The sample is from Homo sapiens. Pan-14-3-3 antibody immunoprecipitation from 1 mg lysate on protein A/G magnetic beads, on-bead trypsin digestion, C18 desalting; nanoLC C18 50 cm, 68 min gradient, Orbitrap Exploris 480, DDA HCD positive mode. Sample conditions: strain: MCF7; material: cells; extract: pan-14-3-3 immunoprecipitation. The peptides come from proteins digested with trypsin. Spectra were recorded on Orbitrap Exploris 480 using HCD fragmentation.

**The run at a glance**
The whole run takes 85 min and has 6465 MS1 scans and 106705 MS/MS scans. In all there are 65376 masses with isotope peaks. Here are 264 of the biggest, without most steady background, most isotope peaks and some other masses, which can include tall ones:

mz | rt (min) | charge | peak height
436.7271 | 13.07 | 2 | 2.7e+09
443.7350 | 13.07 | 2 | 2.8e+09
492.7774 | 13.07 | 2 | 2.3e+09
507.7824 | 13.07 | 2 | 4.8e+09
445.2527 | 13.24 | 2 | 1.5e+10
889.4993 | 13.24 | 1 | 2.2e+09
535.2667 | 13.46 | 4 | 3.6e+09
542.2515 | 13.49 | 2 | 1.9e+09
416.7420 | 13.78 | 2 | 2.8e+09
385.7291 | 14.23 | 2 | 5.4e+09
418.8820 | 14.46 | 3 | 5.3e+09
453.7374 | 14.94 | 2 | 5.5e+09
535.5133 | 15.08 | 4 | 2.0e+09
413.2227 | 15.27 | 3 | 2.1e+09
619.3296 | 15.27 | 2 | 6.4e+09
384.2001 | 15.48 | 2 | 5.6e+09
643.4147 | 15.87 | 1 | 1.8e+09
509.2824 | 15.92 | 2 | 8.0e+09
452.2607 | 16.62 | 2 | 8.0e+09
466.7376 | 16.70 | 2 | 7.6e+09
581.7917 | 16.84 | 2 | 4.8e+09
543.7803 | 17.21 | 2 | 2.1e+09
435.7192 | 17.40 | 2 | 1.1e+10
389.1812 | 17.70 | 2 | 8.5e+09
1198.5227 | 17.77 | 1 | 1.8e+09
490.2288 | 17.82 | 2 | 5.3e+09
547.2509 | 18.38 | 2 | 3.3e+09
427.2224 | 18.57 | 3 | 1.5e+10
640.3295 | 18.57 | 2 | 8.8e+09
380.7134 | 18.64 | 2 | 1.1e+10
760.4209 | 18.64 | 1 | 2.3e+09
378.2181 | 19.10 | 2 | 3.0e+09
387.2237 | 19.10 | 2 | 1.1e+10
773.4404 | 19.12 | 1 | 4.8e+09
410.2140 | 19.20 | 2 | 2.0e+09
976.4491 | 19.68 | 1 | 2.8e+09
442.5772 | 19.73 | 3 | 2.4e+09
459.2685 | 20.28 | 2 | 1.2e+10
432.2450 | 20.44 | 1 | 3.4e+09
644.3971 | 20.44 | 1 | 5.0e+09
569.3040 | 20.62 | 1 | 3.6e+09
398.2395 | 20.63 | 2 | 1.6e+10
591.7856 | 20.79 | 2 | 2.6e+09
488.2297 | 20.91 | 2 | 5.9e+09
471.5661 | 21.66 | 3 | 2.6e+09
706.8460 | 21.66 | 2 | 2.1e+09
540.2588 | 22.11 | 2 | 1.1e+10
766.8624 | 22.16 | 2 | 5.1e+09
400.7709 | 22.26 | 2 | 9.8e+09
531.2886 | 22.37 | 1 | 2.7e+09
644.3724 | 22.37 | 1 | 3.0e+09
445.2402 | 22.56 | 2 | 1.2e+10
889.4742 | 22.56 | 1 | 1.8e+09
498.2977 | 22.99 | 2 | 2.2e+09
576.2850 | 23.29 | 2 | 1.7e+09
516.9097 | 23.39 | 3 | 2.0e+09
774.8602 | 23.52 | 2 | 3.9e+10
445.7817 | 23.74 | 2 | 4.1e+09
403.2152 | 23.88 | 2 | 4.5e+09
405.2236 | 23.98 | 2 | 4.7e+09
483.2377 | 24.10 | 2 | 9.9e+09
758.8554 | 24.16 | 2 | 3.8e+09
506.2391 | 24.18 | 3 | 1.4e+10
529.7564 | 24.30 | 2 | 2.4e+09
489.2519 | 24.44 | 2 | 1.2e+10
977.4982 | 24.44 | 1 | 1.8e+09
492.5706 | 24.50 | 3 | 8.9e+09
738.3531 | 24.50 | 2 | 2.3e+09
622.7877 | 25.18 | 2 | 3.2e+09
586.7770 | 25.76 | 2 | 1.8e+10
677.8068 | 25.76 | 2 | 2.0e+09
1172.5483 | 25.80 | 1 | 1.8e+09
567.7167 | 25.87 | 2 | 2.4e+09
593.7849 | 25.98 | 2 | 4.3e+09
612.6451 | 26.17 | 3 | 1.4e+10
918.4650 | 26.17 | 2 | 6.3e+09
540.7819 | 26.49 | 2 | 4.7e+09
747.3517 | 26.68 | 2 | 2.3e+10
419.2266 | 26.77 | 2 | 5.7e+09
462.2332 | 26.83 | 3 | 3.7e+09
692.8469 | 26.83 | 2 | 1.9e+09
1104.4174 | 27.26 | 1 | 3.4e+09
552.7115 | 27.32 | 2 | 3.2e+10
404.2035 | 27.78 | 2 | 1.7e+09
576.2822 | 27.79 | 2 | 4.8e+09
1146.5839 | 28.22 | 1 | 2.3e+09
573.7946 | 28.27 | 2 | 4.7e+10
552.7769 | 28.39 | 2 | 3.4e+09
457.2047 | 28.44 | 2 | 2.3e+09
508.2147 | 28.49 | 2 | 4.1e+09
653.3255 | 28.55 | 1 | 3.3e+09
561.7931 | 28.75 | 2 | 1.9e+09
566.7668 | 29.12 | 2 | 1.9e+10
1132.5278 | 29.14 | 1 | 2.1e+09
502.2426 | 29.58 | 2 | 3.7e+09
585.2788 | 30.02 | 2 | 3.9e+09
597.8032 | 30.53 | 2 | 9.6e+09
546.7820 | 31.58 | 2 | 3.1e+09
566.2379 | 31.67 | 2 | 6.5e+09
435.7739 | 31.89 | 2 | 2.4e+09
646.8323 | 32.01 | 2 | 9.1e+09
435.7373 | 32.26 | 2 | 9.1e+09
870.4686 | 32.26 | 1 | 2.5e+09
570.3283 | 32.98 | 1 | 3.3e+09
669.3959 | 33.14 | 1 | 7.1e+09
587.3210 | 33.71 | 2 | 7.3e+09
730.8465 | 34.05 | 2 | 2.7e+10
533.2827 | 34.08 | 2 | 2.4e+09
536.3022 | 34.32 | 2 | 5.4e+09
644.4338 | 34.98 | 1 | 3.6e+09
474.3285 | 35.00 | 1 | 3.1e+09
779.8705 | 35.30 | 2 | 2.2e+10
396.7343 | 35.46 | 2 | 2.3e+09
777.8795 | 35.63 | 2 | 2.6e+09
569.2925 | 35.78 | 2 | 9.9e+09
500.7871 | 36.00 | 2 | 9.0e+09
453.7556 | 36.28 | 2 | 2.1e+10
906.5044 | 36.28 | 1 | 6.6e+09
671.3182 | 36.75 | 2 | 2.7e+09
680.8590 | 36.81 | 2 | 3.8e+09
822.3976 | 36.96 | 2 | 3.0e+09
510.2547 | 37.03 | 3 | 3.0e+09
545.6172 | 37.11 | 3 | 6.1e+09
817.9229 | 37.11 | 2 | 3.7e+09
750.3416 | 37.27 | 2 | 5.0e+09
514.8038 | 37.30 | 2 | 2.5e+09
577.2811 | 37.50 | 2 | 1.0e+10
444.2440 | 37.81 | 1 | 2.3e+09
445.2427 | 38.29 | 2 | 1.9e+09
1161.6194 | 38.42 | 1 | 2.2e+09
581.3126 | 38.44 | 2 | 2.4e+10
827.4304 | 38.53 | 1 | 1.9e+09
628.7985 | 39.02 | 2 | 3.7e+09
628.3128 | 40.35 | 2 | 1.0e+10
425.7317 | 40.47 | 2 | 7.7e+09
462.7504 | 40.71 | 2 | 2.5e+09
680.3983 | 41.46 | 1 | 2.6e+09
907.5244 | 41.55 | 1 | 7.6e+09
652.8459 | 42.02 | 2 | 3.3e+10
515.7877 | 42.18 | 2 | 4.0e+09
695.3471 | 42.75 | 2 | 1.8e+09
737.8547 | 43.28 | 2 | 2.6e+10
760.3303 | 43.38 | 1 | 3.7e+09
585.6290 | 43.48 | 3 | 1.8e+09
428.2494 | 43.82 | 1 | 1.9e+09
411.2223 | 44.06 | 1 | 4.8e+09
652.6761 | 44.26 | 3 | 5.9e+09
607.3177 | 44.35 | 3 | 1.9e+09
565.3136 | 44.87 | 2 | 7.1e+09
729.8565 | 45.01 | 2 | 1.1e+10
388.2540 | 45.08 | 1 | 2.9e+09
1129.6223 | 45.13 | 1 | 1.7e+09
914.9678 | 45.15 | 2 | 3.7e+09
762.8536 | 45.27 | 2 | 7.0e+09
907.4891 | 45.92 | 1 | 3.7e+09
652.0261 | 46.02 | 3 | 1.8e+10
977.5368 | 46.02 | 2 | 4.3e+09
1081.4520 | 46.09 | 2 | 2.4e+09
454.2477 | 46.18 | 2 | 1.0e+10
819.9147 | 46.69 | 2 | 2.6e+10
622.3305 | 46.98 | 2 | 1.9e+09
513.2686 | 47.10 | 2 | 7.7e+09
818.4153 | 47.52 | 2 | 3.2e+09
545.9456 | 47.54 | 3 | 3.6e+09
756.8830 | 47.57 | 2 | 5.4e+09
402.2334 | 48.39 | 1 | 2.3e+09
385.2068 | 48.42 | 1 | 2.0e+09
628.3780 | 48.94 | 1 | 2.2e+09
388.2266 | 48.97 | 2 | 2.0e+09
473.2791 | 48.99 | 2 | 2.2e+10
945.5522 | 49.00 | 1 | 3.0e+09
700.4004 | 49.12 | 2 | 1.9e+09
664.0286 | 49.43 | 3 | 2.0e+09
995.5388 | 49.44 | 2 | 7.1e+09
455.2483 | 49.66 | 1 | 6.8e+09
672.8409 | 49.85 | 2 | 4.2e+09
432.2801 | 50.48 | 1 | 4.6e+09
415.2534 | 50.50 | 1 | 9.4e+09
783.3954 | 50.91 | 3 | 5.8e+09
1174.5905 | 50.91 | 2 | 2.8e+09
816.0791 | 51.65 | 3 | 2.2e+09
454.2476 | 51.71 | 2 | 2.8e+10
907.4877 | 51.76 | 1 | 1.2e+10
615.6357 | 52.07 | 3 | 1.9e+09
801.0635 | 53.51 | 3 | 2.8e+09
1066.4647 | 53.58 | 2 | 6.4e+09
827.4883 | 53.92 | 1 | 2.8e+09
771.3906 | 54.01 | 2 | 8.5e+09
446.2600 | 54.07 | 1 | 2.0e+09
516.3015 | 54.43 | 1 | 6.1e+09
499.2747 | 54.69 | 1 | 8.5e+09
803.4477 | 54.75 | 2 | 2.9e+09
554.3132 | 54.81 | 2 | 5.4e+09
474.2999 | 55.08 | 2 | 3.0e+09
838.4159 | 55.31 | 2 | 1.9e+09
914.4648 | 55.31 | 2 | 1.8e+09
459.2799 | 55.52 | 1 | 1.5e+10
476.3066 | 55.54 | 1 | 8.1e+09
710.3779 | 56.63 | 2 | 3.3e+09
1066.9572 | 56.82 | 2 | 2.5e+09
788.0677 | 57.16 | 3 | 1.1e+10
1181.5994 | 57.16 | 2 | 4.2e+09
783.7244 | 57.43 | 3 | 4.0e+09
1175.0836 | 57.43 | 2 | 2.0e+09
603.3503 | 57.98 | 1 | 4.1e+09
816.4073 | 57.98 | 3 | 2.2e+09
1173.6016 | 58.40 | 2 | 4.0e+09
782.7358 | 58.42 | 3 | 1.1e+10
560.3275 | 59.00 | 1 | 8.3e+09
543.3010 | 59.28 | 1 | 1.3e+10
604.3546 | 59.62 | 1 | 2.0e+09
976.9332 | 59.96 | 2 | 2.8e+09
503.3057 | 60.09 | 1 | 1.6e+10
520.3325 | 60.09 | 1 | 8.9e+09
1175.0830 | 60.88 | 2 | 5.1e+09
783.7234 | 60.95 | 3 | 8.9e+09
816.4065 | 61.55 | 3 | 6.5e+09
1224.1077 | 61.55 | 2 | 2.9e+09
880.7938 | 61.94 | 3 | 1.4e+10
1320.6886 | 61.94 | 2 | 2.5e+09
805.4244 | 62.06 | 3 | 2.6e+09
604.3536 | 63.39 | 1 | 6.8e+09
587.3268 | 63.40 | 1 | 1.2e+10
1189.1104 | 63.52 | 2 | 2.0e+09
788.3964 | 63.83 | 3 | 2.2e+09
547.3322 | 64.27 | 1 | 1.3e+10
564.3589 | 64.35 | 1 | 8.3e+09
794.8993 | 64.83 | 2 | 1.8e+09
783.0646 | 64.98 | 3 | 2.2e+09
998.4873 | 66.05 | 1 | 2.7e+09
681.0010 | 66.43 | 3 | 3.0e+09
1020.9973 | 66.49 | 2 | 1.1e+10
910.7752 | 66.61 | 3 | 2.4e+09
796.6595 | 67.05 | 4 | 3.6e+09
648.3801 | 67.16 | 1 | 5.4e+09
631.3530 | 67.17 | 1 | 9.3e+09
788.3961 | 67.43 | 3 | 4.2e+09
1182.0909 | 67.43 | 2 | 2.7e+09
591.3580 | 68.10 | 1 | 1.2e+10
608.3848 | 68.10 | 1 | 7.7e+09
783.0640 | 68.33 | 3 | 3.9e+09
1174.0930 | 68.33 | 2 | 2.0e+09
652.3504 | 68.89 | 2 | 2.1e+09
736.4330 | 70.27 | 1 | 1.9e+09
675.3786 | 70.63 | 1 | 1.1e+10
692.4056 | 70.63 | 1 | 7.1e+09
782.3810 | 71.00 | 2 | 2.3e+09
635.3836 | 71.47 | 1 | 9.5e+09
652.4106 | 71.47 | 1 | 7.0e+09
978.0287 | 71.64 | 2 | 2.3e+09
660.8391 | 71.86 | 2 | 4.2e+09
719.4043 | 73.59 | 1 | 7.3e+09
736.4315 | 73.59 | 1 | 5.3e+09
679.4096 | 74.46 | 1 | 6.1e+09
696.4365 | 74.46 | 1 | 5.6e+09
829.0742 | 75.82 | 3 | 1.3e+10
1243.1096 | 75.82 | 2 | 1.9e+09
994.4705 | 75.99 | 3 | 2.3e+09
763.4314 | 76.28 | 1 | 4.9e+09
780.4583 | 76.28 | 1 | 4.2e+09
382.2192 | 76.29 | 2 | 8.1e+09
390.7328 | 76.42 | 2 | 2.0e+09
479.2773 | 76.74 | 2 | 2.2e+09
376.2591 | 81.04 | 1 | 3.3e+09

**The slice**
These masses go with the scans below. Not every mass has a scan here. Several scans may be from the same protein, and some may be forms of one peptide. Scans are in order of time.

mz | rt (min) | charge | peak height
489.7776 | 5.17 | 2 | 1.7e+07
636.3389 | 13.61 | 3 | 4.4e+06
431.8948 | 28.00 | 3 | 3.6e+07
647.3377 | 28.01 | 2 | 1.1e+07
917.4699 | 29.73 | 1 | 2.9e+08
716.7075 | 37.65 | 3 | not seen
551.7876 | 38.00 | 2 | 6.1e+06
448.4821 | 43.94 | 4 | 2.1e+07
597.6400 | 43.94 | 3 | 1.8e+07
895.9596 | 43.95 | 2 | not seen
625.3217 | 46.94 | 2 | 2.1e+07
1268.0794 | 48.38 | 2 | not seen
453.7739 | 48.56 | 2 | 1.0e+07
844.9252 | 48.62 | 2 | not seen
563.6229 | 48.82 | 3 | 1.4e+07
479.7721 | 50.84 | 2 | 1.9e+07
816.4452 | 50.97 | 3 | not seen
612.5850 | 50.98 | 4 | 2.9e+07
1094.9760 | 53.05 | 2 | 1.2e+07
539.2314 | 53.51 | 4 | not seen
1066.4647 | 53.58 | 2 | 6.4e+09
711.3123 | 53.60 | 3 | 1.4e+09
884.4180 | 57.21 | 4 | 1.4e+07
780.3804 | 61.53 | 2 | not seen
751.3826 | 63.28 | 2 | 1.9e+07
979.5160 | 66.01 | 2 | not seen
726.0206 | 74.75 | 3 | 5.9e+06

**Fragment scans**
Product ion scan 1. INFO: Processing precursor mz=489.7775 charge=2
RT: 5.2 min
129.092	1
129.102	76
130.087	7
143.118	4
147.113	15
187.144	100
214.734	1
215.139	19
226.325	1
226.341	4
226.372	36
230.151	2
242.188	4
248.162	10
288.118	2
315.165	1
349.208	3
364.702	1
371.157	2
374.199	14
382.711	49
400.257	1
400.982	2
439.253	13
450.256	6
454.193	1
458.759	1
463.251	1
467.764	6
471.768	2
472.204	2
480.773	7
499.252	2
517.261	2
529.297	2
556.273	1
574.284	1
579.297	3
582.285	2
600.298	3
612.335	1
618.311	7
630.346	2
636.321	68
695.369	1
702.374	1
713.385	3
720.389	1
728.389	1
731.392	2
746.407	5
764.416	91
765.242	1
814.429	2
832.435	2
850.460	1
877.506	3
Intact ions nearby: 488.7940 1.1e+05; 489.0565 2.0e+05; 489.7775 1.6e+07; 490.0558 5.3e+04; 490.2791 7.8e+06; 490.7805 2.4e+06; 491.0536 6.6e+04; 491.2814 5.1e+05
Identified fragments:
* 147.113 = y1
* 248.162 = y2
* 349.208 = y3
* 450.256 = y4
* 579.297 = y5
* 636.321 = y6
* 764.416 = y7
* 382.711 = y7++
* 877.506 = y8
* 439.253 = y8++
* 215.139 = b2
* 400.257 = b4
* 529.297 = b5
* 630.346 = b6
* 731.392 = b7
* 832.435 = b8
* 129.102 = y1-H2O
* 130.087 = y1-NH3
* 230.151 = y2-H2O
* 618.311 = y6-H2O
* 746.407 = y7-H2O
* 374.199 = y7-NH3++
* 612.335 = b6-H2O
* 713.385 = b7-H2O
* 814.429 = b8-H2O
* 187.144 = a2
* 480.773 = prec-H2O++
* 242.188 = LK internal
* 288.118 = GET internal
* 315.165 = KGE internal
ID: TLKGETTTK (confidence 0.99)

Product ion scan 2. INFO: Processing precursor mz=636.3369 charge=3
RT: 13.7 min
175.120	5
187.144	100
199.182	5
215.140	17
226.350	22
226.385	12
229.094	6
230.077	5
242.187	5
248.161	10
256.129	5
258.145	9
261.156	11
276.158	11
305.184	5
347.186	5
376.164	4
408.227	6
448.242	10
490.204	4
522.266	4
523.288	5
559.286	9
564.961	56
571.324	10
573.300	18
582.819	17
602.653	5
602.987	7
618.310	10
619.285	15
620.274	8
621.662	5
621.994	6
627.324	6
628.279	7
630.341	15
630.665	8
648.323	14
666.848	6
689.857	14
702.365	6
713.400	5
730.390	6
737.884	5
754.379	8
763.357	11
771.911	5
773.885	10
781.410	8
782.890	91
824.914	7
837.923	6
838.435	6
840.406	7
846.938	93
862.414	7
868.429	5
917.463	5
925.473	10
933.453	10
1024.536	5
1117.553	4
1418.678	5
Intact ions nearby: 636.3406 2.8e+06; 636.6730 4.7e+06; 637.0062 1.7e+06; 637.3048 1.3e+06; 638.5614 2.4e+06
Against scan 1, the neutral mass is about 928.45 Da heavier. The peaks in common include scan 1's b2 and b6. Moved by the same mass, divided by the ion's charge: that scan's y7++ to 846.938 (y16++ here).
Identified fragments:
* 276.158 = y2
* 448.242 = y4
* 648.323 = y6
* 763.357 = y7
* 862.414 = y8
* 933.453 = y9
* 689.857 = y13++
* 754.379 = y14++
* 782.890 = y15++
* 522.266 = y15+++
* 846.938 = y16++
* 564.961 = y16+++
* 602.653 = y17+++
* 215.140 = b2
* 630.341 = b6
* 730.390 = b14++
* 258.145 = y2-H2O
* 773.885 = y15-H2O++
* 837.923 = y16-H2O++
* 838.435 = y16-NH3++
* 771.911 = b15-H2O++
* 187.144 = a2
* 630.665 = prec-NH3+++
* 242.187 = LK internal
* 602.987 = y17+++ 13C
ID: TLKGETTTK[Methyl]AVDAETAEK (confidence 0.80) or another sequence or form (confidence 0.20)

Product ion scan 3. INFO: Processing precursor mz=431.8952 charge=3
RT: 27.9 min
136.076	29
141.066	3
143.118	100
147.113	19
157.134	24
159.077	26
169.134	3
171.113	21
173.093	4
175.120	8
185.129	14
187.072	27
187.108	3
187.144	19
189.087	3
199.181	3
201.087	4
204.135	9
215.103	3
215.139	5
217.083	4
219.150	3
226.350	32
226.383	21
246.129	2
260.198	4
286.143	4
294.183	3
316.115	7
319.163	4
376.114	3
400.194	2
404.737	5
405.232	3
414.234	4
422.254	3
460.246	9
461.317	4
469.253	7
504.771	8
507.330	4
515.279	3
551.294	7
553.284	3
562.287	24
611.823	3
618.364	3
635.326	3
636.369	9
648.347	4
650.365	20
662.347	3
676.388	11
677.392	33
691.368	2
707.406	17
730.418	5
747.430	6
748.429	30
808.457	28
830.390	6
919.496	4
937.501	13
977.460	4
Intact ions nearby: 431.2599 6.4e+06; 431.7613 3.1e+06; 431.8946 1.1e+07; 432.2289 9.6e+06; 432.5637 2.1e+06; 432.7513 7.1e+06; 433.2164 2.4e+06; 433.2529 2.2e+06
Identified fragments:
* 147.113 = y1
* 294.183 = y2
* 507.330 = y4
* 636.369 = y5
* 707.406 = y6
* 808.457 = y7
* 404.737 = y7++
* 937.501 = y8
* 469.253 = y8++
* 504.771 = y9++
* 562.287 = y10++
* 611.823 = y11++
* 171.113 = b2
* 286.143 = b3
* 618.364 = y5-H2O
* 919.496 = y8-H2O
* 460.246 = y8-H2O++
* 553.284 = y10-H2O++
* 143.118 = a2
* 159.077 = DA-CO internal
* 173.093 = TA internal
* 187.072 = DA internal
* 187.108 = VD-CO internal
* 201.087 = AE internal
* 215.103 = VD internal
* 316.115 = DAE internal
* 414.234 = AEK[Methyl]A internal
ID: AVDAETAEK[Methyl]AFK (confidence 0.85) or another sequence or form (confidence 0.15)

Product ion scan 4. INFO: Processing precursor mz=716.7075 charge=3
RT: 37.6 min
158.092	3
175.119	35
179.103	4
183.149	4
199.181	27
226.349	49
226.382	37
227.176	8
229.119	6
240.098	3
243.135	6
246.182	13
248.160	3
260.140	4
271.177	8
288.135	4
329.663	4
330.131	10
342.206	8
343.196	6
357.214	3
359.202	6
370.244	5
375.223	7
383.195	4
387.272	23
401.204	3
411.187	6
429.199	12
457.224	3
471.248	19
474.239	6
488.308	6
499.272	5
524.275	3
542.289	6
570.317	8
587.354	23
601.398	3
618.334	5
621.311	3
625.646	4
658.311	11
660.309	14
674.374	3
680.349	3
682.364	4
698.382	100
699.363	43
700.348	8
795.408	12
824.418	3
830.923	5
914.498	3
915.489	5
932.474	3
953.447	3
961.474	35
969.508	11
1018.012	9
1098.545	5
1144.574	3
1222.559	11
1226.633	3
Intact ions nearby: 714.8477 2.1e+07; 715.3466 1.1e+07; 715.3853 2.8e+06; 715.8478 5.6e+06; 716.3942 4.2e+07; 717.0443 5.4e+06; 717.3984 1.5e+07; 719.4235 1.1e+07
Identified fragments:
* 175.119 = y1
* 359.202 = y3
* 474.239 = y4
* 658.311 = y6
* 329.663 = y6++
* 969.508 = y9
* 1098.545 = y10
* 1226.633 = y11
* 682.364 = y12++
* 795.408 = y14++
* 830.923 = y15++
* 961.474 = y18++
* 1018.012 = y19++
* 227.176 = b2
* 158.092 = y1-NH3
* 680.349 = b13-H2O++
* 199.181 = a2
ID: ILGGFAPEHKEPTLPSDSPR (confidence 0.99)

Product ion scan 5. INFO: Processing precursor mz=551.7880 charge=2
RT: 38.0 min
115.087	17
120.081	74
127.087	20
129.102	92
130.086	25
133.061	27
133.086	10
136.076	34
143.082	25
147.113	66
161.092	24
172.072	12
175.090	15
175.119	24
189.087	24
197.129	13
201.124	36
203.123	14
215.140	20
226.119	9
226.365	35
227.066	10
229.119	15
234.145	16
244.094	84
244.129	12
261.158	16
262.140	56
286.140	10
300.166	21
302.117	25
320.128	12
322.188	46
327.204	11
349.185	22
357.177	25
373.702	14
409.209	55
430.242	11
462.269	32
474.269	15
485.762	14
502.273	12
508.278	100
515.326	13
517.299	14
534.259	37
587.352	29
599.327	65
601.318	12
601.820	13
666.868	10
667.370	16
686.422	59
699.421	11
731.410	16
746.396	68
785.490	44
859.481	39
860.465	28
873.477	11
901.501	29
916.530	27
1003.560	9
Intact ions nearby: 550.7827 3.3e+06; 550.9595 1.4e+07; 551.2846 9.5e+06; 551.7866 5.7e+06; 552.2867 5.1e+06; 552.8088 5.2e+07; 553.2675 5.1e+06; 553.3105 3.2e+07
Identified fragments:
* 175.119 = y1
* 349.185 = y3
* 462.269 = y4
* 599.327 = y5
* 300.166 = y5++
* 746.396 = y6
* 373.702 = y6++
* 859.481 = y7
* 430.242 = y7++
* 244.094 = b2
* 357.177 = b3
* 485.762 = y8-NH3++
* 227.066 = b2-NH3
* 120.081 = imm(F)
ID: DQLFHLSSR (confidence 0.99)

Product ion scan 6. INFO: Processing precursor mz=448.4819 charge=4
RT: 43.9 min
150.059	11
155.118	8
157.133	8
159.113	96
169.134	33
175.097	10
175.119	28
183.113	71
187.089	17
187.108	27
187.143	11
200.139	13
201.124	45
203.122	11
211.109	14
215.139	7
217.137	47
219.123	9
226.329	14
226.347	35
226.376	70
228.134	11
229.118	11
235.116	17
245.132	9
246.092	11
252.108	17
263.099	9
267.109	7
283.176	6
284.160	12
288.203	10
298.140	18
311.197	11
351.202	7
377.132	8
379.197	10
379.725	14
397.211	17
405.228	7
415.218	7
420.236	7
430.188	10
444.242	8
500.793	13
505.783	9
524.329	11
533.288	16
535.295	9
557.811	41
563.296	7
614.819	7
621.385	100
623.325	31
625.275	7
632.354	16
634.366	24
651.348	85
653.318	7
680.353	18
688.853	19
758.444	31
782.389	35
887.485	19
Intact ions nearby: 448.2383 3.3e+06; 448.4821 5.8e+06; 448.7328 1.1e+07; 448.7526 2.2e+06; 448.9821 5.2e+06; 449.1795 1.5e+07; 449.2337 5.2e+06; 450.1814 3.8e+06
Identified fragments:
* 175.119 = y1
* 288.203 = y2
* 524.329 = y4
* 621.385 = y5
* 311.197 = y5++
* 758.444 = y6
* 379.725 = y6++
* 887.485 = y7
* 444.242 = y7++
* 500.793 = y8++
* 557.811 = y9++
* 623.325 = y10++
* 688.853 = y11++
* 229.118 = b2
* 415.218 = b4
* 614.819 = y10-NH3++
* 211.109 = b2-H2O
* 298.140 = b3-H2O
* 397.211 = b4-H2O
* 201.124 = a2
* 377.132 = MMN internal
ID: EVSVMMNLEHPHVLR (confidence 0.99)

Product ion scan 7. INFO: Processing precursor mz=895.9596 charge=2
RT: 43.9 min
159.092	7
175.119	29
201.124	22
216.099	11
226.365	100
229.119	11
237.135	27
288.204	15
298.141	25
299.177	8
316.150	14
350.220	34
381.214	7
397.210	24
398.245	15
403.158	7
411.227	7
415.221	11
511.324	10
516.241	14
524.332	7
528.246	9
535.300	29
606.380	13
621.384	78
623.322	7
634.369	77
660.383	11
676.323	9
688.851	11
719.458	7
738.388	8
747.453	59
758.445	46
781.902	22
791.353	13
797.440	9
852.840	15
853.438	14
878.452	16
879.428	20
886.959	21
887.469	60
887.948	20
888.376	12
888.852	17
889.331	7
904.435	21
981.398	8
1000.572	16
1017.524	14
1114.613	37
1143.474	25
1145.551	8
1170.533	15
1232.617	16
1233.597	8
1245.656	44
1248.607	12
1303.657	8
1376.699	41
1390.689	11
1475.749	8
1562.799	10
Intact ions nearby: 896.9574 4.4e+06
Same neutral mass as scan 6, in a different charge state and at about the same time. Recurring here: scan 6's b2, b4, y1, y2, y4, y5, y6 and y11++.
Identified fragments:
* 175.119 = y1
* 288.204 = y2
* 524.332 = y4
* 621.384 = y5
* 758.445 = y6
* 1000.572 = y8
* 1114.613 = y9
* 1245.656 = y10
* 1376.699 = y11
* 688.851 = y11++
* 1475.749 = y12
* 738.388 = y12++
* 1562.799 = y13
* 781.902 = y13++
* 229.119 = b2
* 316.150 = b3
* 415.221 = b4
* 791.353 = b7
* 904.435 = b8
* 1170.533 = b10
* 298.141 = b3-H2O
* 397.210 = b4-H2O
* 528.246 = b5-H2O
* 201.124 = a2
* 886.959 = prec-H2O++
* 237.135 = HV internal
* 350.220 = HVL internal
ID: EVSVMMNLEHPHVLR (confidence 0.99)

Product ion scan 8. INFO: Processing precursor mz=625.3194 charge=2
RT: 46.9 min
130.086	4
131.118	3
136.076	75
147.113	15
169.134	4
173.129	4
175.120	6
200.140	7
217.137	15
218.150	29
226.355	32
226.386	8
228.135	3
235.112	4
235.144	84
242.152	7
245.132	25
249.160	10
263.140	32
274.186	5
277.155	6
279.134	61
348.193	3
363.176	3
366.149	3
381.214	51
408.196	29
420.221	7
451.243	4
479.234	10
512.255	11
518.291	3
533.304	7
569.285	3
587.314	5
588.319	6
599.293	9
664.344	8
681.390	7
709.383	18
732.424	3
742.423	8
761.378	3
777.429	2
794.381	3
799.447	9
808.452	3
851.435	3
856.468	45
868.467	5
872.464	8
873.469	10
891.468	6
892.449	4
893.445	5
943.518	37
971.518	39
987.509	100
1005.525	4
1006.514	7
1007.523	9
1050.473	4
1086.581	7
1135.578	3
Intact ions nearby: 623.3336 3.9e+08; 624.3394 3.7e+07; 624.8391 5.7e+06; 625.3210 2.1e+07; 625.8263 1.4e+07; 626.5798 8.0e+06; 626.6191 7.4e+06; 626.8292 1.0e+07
Identified fragments:
* 279.134 = y2
* 742.423 = y6
* 799.447 = y7
* 856.468 = y8
* 987.509 = y9
* 1086.581 = y10
* 263.140 = b2
* 761.378 = b7
* 971.518 = b9
* 420.221 = y8-NH3++
* 235.144 = a2
* 943.518 = a9
* 136.076 = imm(Y)
ID: YVMGGPRPIPY (confidence 0.90)

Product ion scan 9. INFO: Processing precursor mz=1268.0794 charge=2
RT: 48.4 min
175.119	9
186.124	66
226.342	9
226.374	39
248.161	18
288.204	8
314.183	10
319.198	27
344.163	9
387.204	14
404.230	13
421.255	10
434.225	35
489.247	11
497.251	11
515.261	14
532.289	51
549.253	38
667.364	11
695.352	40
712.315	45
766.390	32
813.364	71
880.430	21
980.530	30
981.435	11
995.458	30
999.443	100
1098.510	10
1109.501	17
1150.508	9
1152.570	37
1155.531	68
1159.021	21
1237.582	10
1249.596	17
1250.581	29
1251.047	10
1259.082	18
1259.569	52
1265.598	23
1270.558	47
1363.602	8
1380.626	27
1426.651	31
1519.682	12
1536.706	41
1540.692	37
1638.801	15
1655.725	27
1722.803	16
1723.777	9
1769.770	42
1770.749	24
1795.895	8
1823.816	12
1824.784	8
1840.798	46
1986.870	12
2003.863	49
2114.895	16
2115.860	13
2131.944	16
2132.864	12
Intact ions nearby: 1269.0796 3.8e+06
Identified fragments:
* 248.161 = y2
* 319.198 = y3
* 434.225 = y4
* 549.253 = y5
* 712.315 = y6
* 813.364 = y7
* 999.443 = y8
* 1098.510 = y9
* 1155.531 = y10
* 1270.558 = y11
* 1426.651 = y13
* 1540.692 = y14
* 1655.725 = y15
* 1769.770 = y16
* 1840.798 = y17
* 2003.863 = y18
* 404.230 = b3
* 532.289 = b4
* 695.352 = b5
* 766.390 = b6
* 880.430 = b7
* 995.458 = b8
* 1109.501 = b9
* 1265.598 = b11
* 1380.626 = b12
* 1536.706 = b14
* 1722.803 = b15
* 981.435 = y8-H2O
* 2114.895 = y19-NH3
* 387.204 = b3-NH3
* 515.261 = b4-NH3
* 1363.602 = b12-NH3
* 1519.682 = b14-NH3
* 1259.082 = prec-H2O++
* 1259.569 = prec-NH3++
ID: [Carbamidomethyl]-AFKQYANDNGVDGVWTYDDATK (confidence 0.40) or AFK[Carbamidomethyl]QYANDNGVDGVWTYDDATK (confidence 0.35) or another sequence or form (confidence 0.25)

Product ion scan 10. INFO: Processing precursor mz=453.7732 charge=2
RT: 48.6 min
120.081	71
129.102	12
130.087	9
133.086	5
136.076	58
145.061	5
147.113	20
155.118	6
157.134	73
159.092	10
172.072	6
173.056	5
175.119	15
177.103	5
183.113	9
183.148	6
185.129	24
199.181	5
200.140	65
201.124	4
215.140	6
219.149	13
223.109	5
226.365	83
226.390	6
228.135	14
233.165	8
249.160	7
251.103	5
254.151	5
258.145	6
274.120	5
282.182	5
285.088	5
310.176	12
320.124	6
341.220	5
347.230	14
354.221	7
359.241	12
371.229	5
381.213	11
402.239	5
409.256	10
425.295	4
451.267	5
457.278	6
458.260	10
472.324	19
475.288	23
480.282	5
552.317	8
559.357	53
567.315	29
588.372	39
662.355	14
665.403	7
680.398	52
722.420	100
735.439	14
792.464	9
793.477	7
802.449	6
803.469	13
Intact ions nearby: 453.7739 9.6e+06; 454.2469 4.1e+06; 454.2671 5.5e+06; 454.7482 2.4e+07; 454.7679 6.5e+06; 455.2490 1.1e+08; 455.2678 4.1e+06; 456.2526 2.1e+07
Identified fragments:
* 175.119 = y1
* 359.241 = y3
* 472.324 = y4
* 559.357 = y5
* 722.420 = y6
* 185.129 = b2
* 157.134 = a2
* 136.076 = imm(Y)
ID: ALYSLALR (confidence 0.99)

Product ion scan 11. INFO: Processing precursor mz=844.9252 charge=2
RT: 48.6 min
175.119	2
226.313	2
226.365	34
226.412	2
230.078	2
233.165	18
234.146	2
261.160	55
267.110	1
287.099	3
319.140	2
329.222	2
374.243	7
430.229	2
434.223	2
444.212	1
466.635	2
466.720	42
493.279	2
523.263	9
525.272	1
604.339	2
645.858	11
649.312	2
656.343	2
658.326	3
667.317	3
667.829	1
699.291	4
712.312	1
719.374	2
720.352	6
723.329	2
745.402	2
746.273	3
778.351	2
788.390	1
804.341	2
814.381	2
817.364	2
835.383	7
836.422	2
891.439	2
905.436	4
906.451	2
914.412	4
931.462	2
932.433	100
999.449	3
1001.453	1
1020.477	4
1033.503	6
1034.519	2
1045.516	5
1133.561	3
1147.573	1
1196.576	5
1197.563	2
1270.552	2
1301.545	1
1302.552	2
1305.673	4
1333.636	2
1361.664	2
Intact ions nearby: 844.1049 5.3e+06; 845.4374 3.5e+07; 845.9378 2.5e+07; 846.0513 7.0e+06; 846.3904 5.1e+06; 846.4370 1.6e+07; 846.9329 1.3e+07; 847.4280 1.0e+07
Identified fragments:
* 175.119 = y1
* 604.339 = y6
* 719.374 = y7
* 905.436 = y8
* 1033.503 = y9
* 1196.576 = y10
* 1333.636 = y11
* 667.317 = y11++
* 788.390 = y13++
* 493.279 = b4
* 656.343 = b5
* 723.329 = y12-NH3++
* 836.422 = prec-NH3++
ID: ILEHYQWDLSAASR (confidence 0.90)

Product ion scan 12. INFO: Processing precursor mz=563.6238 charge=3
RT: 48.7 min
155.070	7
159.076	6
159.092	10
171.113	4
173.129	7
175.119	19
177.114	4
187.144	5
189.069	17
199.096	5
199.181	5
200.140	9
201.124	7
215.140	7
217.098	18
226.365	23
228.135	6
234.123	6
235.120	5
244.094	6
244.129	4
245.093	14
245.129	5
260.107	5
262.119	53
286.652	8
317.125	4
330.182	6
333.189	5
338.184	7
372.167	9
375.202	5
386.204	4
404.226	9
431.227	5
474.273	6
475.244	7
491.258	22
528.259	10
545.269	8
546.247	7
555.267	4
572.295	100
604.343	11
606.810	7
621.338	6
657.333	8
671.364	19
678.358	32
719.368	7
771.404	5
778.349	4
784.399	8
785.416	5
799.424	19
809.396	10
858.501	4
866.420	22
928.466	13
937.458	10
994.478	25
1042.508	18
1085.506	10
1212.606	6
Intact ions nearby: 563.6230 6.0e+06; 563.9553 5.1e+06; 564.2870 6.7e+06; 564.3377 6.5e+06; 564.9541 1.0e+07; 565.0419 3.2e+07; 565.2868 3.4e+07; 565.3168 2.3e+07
Same neutral mass as scan 11, at another charge and at about the same time. Recurring here: that scan's y1, y6 and y7.
Identified fragments:
* 175.119 = y1
* 333.189 = y3
* 404.226 = y4
* 491.258 = y5
* 604.343 = y6
* 719.368 = y7
* 784.399 = b6
* 1085.506 = b8
* 199.181 = a2
* 159.092 = imm(W)
ID: ILEHYQWDLSAASR (confidence 0.90)
Apparently also in the isolation window: FNLTGLNEQVPHYR [z=3] - b2 262.119, y2 338.184, b3 375.202, y3 475.244, y4 572.295, y5 671.364, y6 799.424, y7 928.466, y8 1042.508, y10 1212.606

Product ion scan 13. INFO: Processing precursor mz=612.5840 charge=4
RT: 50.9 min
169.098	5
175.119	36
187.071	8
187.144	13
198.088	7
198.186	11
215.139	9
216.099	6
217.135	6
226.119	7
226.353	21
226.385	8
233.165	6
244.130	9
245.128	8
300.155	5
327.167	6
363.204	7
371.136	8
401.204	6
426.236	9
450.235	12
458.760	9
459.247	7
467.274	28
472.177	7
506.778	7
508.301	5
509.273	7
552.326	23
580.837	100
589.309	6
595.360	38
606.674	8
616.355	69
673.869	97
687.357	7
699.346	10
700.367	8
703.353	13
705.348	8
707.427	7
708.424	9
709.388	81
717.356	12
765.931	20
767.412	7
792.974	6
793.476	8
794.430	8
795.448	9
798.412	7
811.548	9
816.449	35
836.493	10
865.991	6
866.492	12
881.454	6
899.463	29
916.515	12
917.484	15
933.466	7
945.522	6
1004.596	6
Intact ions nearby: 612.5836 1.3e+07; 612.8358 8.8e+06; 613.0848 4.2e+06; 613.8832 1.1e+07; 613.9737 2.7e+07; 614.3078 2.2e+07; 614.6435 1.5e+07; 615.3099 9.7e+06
Identified fragments:
* 175.119 = y1
* 508.301 = y4
* 836.493 = y7
* 467.274 = y8++
* 552.326 = y10++
* 580.837 = y11++
* 616.355 = y12++
* 673.869 = y13++
* 709.388 = y14++
* 765.931 = y15++
* 816.449 = y16++
* 865.991 = y17++
* 244.130 = b3
* 717.356 = b8
* 916.515 = y8-NH3
* 458.760 = y8-NH3++
* 226.119 = b3-H2O
* 699.346 = b8-H2O
* 798.412 = b9-H2O
* 899.463 = b10-H2O
* 169.098 = PA internal
* 187.071 = AD internal
* 187.144 = TL-CO internal
* 215.139 = TL internal
* 217.135 = FP-CO internal
* 245.128 = FP internal
* 300.155 = LAD internal
* 327.167 = PASA internal
* 401.204 = TLAD internal
* 426.236 = PASAV internal
ID: VGSFPASAVTLADAGGLPATRPVHR (confidence 0.99)

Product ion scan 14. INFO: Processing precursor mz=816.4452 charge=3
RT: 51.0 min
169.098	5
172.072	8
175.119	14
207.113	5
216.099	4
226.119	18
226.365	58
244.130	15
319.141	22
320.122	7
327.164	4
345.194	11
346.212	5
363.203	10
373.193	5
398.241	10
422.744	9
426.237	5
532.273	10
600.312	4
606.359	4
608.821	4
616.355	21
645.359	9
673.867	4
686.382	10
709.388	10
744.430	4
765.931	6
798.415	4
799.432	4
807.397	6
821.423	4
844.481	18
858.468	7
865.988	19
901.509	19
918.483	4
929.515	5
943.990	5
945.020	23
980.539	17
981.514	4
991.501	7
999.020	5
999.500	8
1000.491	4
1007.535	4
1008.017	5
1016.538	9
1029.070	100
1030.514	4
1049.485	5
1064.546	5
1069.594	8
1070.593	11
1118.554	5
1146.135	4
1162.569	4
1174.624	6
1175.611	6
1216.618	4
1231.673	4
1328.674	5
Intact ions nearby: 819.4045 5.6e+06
Same neutral mass as scan 13, in a different charge state and at about the same time. The peaks in common include that scan's b3, y1, y12++, y13++, y14++, y15++ and y17++.
Identified fragments:
* 175.119 = y1
* 616.355 = y12++
* 673.867 = y13++
* 709.388 = y14++
* 765.931 = y15++
* 865.988 = y17++
* 901.509 = y18++
* 945.020 = y19++
* 980.539 = y20++
* 1029.070 = y21++
* 1146.135 = y23++
* 1174.624 = y24++
* 244.130 = b3
* 1216.618 = b13
* 226.119 = b3-H2O
* 373.193 = b4-H2O
* 798.415 = b9-H2O
* 169.098 = PA internal
* 327.164 = PASA internal
* 426.237 = PASAV internal
ID: VGSFPASAVTLADAGGLPATRPVHR (confidence 0.99)
Apparently also in the isolation window: NGFIQSLKDDPSQSANVLGEAQK [z=3] - b2 172.072, b3 319.141, y3 346.212, y5 532.273, y6 645.359, y7 744.430, y8 858.468, y10 1016.538, b10 1118.554, y13 1328.674

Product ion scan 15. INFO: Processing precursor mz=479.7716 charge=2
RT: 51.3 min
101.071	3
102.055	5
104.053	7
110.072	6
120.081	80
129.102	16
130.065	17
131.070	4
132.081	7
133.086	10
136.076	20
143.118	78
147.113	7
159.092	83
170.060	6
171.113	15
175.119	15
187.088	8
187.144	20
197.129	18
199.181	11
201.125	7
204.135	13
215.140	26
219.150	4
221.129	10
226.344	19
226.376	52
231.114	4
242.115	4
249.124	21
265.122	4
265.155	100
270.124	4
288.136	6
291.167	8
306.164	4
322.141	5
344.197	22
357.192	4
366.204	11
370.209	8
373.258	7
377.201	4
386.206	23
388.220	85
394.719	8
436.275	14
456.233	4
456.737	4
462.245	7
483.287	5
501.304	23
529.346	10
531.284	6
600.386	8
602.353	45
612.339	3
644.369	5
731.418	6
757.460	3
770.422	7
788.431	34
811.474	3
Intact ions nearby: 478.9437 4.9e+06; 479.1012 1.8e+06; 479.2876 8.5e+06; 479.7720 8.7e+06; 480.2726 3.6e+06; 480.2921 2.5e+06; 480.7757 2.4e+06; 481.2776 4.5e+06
Identified fragments:
* 147.113 = y1
* 204.135 = y2
* 291.167 = y3
* 388.220 = y4
* 501.304 = y5
* 602.353 = y6
* 788.431 = y7
* 394.719 = y7++
* 171.113 = b2
* 357.192 = b3
* 129.102 = y1-H2O
* 370.209 = y4-H2O
* 770.422 = y7-H2O
* 386.206 = y7-NH3++
* 143.118 = a2
* 187.144 = TL-CO internal
* 197.129 = TL-H2O internal
* 215.140 = TL internal
* 242.115 = PSG internal
* 270.124 = WT-H2O internal
* 288.136 = WT internal
* 159.092 = imm(W)
ID: GLWTLPSGK (confidence 0.99)

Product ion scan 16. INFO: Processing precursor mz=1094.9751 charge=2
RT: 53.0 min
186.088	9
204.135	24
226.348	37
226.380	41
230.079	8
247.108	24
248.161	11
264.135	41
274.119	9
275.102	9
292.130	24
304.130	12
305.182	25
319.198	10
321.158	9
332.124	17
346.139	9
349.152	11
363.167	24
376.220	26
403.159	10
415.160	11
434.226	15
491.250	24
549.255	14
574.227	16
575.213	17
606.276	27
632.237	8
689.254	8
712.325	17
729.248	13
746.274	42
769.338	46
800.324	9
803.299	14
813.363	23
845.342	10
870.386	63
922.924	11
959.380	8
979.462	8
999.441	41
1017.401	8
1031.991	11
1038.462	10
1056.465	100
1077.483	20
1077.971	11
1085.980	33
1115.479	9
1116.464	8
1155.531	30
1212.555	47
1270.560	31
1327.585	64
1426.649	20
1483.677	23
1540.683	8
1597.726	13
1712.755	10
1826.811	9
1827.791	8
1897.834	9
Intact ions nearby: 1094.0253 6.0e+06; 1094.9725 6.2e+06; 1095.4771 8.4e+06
Identified fragments:
* 204.135 = y1
* 305.182 = y2
* 376.220 = y3
* 491.250 = y4
* 606.276 = y5
* 769.338 = y6
* 870.386 = y7
* 1056.465 = y8
* 1155.531 = y9
* 1212.555 = y10
* 1327.585 = y11
* 1426.649 = y12
* 1483.677 = y13
* 1597.726 = y14
* 1712.755 = y15
* 1897.834 = y17
* 292.130 = b2
* 363.167 = b3
* 1038.462 = y8-H2O
* 274.119 = b2-H2O
* 275.102 = b2-NH3
* 346.139 = b3-NH3
* 574.227 = b5-H2O
* 575.213 = b5-NH3
* 689.254 = b6-NH3
* 746.274 = b7-NH3
* 845.342 = b8-NH3
* 959.380 = b9-H2O
* 1017.401 = b10-NH3
* 1115.479 = b11-H2O
* 1116.464 = b11-NH3
* 264.135 = a2
* 1085.980 = prec-H2O++
* 186.088 = AN internal
* 230.079 = ND internal
* 349.152 = YAN internal
* 415.160 = ANDN internal
ID: QYANDNGVDGVWTYDDATK[Carbamidomethyl] (confidence 0.70) or another sequence or form (confidence 0.30)

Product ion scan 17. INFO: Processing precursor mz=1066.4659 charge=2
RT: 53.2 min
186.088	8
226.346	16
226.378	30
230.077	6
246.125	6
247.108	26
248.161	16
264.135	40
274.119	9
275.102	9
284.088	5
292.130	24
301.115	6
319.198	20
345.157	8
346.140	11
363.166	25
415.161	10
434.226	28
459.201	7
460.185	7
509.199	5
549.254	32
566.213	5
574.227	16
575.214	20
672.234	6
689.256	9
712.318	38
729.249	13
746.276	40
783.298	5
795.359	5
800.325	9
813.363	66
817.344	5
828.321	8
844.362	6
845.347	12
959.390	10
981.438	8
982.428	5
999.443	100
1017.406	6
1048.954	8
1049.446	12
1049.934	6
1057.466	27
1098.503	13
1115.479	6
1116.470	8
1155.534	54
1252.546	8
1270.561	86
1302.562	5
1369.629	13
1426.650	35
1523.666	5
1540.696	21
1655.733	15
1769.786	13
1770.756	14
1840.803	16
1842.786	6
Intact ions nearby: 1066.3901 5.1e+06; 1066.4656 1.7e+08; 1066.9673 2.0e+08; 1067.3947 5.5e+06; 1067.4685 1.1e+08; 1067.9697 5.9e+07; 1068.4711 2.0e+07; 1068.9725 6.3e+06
Identified fragments:
* 248.161 = y2
* 319.198 = y3
* 434.226 = y4
* 549.254 = y5
* 712.318 = y6
* 813.363 = y7
* 999.443 = y8
* 1098.503 = y9
* 1155.534 = y10
* 1270.561 = y11
* 1369.629 = y12
* 1426.650 = y13
* 1540.696 = y14
* 1655.733 = y15
* 1840.803 = y17
* 292.130 = b2
* 363.166 = b3
* 795.359 = y7-H2O
* 981.438 = y8-H2O
* 1252.546 = y11-H2O
* 1523.666 = y14-NH3
* 274.119 = b2-H2O
* 275.102 = b2-NH3
* 345.157 = b3-H2O
* 346.140 = b3-NH3
* 459.201 = b4-H2O
* 460.185 = b4-NH3
* 574.227 = b5-H2O
* 575.214 = b5-NH3
* 689.256 = b6-NH3
* 746.276 = b7-NH3
* 844.362 = b8-H2O
* 845.347 = b8-NH3
* 959.390 = b9-H2O
* 1115.479 = b11-H2O
* 1116.470 = b11-NH3
* 264.135 = a2
* 1057.466 = prec-H2O++
* 186.088 = AN internal
* 230.077 = ND internal
* 301.115 = AND internal
* 415.161 = ANDN internal
ID: QYANDNGVDGVWTYDDATK (confidence 0.99)

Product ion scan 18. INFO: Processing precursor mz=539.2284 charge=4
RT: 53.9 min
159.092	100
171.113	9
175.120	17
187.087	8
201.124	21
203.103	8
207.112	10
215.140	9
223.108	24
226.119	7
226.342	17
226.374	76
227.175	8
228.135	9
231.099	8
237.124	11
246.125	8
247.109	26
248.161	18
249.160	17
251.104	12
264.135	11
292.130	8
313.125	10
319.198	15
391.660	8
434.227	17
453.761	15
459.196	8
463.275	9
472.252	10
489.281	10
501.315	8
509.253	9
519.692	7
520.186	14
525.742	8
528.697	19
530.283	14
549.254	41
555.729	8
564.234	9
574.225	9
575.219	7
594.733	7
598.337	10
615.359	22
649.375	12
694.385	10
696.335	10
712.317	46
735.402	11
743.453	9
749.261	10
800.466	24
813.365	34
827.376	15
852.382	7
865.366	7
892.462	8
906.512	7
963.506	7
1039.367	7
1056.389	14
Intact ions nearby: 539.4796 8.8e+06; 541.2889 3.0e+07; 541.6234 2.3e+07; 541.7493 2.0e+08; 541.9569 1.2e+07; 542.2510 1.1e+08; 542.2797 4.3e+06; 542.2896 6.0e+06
Identified fragments:
* 248.161 = y2
* 319.198 = y3
* 434.227 = y4
* 549.254 = y5
* 712.317 = y6
* 813.365 = y7
* 292.130 = b2
* 459.196 = b4-H2O
* 574.225 = b5-H2O
* 1039.367 = b10-NH3
* 264.135 = a2
* 159.092 = imm(W)
ID: QYANDNGVDGVWTYDDATK with a sodium ion in place of a proton (+21.982 Da) (unlocalised) (confidence 0.40) or another sequence or form (confidence 0.60)

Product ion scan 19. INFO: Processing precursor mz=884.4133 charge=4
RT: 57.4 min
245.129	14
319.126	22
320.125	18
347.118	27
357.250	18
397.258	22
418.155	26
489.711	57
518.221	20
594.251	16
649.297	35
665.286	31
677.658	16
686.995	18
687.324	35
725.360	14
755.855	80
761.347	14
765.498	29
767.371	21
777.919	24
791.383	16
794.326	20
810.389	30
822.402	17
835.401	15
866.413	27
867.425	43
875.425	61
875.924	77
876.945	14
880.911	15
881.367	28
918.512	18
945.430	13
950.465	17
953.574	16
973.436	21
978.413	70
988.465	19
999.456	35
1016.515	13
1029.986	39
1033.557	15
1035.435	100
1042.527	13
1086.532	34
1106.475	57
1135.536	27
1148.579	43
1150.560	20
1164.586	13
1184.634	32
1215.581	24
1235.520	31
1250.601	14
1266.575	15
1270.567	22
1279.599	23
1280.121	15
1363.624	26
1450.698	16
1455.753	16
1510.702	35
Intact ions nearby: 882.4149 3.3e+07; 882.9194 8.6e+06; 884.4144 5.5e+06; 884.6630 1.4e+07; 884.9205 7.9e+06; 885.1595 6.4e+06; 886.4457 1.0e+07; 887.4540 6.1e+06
Identified fragments:
* 594.251 = y4
* 665.286 = y5
* 794.326 = y6
* 881.367 = y7
* 978.413 = y8
* 489.711 = y8++
* 1035.435 = y9
* 518.221 = y9++
* 1106.475 = y10
* 1235.520 = y11
* 867.425 = y23+++
* 1510.702 = y27++
* 347.118 = b2
* 418.155 = b3
* 973.436 = b17++
* 649.297 = b17+++
* 1029.986 = b18++
* 686.995 = b18+++
* 1086.532 = b19++
* 1150.560 = b20++
* 767.371 = b20+++
* 810.389 = b21+++
* 1250.601 = b22++
* 319.126 = a2
* 687.324 = b18+++ 13C
ID: C[Carbamidomethyl]WAPHPADRPSFSHLEGLLQEAGPSEAC[Carbamidomethyl]C[Carbamidomethyl]VR (confidence 0.99)

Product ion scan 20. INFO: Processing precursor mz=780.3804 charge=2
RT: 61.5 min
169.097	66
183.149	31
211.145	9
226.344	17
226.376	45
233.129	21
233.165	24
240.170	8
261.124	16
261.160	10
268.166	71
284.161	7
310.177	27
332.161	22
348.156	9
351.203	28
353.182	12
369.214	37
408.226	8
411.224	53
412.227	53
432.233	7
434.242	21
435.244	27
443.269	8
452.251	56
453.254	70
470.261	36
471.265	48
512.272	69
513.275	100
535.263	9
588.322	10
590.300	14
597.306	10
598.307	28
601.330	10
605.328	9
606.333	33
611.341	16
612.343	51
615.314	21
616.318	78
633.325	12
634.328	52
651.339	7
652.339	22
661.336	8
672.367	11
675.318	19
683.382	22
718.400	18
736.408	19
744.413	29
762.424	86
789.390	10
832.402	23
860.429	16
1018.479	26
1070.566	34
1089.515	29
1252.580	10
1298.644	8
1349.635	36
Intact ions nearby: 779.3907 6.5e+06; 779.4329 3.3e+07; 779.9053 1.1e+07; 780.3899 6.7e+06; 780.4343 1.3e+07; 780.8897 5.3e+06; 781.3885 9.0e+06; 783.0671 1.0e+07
Identified fragments:
* 601.330 = y5
* 672.367 = y6
* 832.402 = y7
* 1018.479 = y8
* 1089.515 = y9
* 1252.580 = y10
* 1349.635 = y11
* 675.318 = y11++
* 211.145 = b2
* 471.265 = b4
* 453.254 = b4-H2O
* 183.149 = a2
* 443.269 = a4
ID: PIPYAWC[Carbamidomethyl]APESLR (confidence 0.90)

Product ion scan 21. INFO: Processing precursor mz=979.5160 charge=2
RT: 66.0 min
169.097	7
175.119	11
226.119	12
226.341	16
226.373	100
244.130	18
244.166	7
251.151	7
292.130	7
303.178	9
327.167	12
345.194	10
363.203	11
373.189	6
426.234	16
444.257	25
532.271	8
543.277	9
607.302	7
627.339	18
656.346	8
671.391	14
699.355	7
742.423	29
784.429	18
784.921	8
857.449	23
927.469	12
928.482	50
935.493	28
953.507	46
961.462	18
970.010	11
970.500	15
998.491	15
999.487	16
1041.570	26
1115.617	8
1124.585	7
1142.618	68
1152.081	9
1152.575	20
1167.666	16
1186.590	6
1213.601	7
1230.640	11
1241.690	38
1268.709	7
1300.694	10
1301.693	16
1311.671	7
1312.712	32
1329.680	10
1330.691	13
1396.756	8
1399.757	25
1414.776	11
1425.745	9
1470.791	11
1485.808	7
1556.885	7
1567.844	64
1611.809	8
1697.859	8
Against scan 14, the neutral mass is about 489.30 Da lighter. The peaks in common include that scan's b3 and y1. Shifted by that mass, divided by the ion's charge: scan 14's y21++ to 784.429 (y17++ here).
Identified fragments:
* 175.119 = y1
* 444.257 = y4
* 671.391 = y7
* 742.423 = y8
* 857.449 = y9
* 928.482 = y10
* 1041.570 = y11
* 1142.618 = y12
* 1241.690 = y13
* 1312.712 = y14
* 1399.757 = y15
* 1470.791 = y16
* 1567.844 = y17
* 784.429 = y17++
* 244.130 = b3
* 226.119 = b3-H2O
* 373.189 = b4-H2O
* 699.355 = b8-H2O
* 169.097 = PA internal
* 292.130 = GSF internal
* 327.167 = PASA internal
* 426.234 = PASAV internal
ID: VGSFPASAVTLADAGGLPATR (confidence 0.99)

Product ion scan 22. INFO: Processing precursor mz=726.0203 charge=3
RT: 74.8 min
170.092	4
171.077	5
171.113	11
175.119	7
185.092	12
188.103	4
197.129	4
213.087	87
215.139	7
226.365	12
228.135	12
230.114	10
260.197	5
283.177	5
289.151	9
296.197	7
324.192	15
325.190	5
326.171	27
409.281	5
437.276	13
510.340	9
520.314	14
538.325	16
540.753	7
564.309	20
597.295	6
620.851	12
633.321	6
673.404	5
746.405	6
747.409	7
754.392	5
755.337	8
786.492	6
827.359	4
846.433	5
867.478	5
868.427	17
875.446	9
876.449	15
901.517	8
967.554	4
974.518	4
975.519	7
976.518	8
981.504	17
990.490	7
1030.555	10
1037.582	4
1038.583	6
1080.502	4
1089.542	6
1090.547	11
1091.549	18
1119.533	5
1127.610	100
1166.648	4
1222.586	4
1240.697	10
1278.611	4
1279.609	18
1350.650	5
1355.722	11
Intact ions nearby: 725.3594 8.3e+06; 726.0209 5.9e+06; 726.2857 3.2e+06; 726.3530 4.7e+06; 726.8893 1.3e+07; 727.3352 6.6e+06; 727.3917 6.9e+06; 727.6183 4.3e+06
Identified fragments:
* 846.433 = y7
* 990.490 = y9
* 1119.533 = y10
* 827.359 = b8-H2O
ID: METGDPITVIEGSPDSTIWK (confidence 0.60) or another sequence or form (confidence 0.40)

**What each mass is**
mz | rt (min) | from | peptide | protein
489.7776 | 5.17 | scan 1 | TLKGETTTK | spg of Streptococcus sp., a contaminant
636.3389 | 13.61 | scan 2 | TLKGETTTK[Methyl]AVDAETAEK (uncertain) | spg of Streptococcus sp., a contaminant, if the peptide is right
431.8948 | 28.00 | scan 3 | AVDAETAEK[Methyl]AFK | spg of Streptococcus sp., a contaminant
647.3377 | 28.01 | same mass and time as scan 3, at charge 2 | AVDAETAEK[Methyl]AFK | spg of Streptococcus sp., a contaminant
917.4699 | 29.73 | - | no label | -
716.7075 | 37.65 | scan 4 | ILGGFAPEHKEPTLPSDSPR | TNK1
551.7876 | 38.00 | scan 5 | DQLFHLSSR | TNK1
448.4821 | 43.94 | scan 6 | EVSVMMNLEHPHVLR | TNK1
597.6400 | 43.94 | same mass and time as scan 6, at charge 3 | EVSVMMNLEHPHVLR | TNK1
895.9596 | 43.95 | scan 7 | EVSVMMNLEHPHVLR | TNK1
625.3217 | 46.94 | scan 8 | YVMGGPRPIPY | TNK1
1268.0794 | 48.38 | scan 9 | [Carbamidomethyl]-AFKQYANDNGVDGVWTYDDATK (only a guess) | spg of Streptococcus sp., a contaminant, if the peptide is right
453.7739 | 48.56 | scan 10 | ALYSLALR | TNK1
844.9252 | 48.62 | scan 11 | ILEHYQWDLSAASR | TNK1
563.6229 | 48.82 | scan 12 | ILEHYQWDLSAASR | TNK1
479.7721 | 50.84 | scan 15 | GLWTLPSGK | TNK1
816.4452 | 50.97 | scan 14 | VGSFPASAVTLADAGGLPATRPVHR | TNK1
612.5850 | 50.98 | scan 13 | VGSFPASAVTLADAGGLPATRPVHR | TNK1
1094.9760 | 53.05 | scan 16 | QYANDNGVDGVWTYDDATK[Carbamidomethyl] (uncertain) | spg of Streptococcus sp., a contaminant, if the peptide is right
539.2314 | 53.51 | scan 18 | QYANDNGVDGVWTYDDATK, carrying a sodium ion in place of a proton (+21.982 Da) at an undetermined site (only a guess) | spg of Streptococcus sp., a contaminant, if the peptide is right
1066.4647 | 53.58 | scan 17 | QYANDNGVDGVWTYDDATK | spg of Streptococcus sp., a contaminant
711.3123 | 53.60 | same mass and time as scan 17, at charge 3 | QYANDNGVDGVWTYDDATK | spg of Streptococcus sp., a contaminant
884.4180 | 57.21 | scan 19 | C[Carbamidomethyl]WAPHPADRPSFSHLEGLLQEAGPSEAC[Carbamidomethyl]C[Carbamidomethyl]VR | TNK1
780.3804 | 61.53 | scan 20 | PIPYAWC[Carbamidomethyl]APESLR | TNK1
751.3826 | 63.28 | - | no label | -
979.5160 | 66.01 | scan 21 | VGSFPASAVTLADAGGLPATR | TNK1
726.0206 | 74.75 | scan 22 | METGDPITVIEGSPDSTIWK (uncertain) | a variant or close relative of TNK1, if the peptide is right

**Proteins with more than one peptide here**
- Scans 1, 3 and 17: 3 peptides of Immunoglobulin G-binding protein G (spg, P06654, Streptococcus sp.), a common contaminant. These scans cover residues 307-346 of its 448 residues. Scans 2, 9, 16 and 18 may belong here too.
- Scans 4, 5, 6, 7, 8, 10, 11, 12, 13, 14, 15, 19, 20 and 21: 11 peptides of Non-receptor tyrosine-protein kinase TNK1 (TNK1, Q13470). These scans cover residues 79-98, 133-141, 168-182, 277-296, 351-389, 432-456, 631-639 and 647-660 of its 666 residues. Scan 22 may belong here too.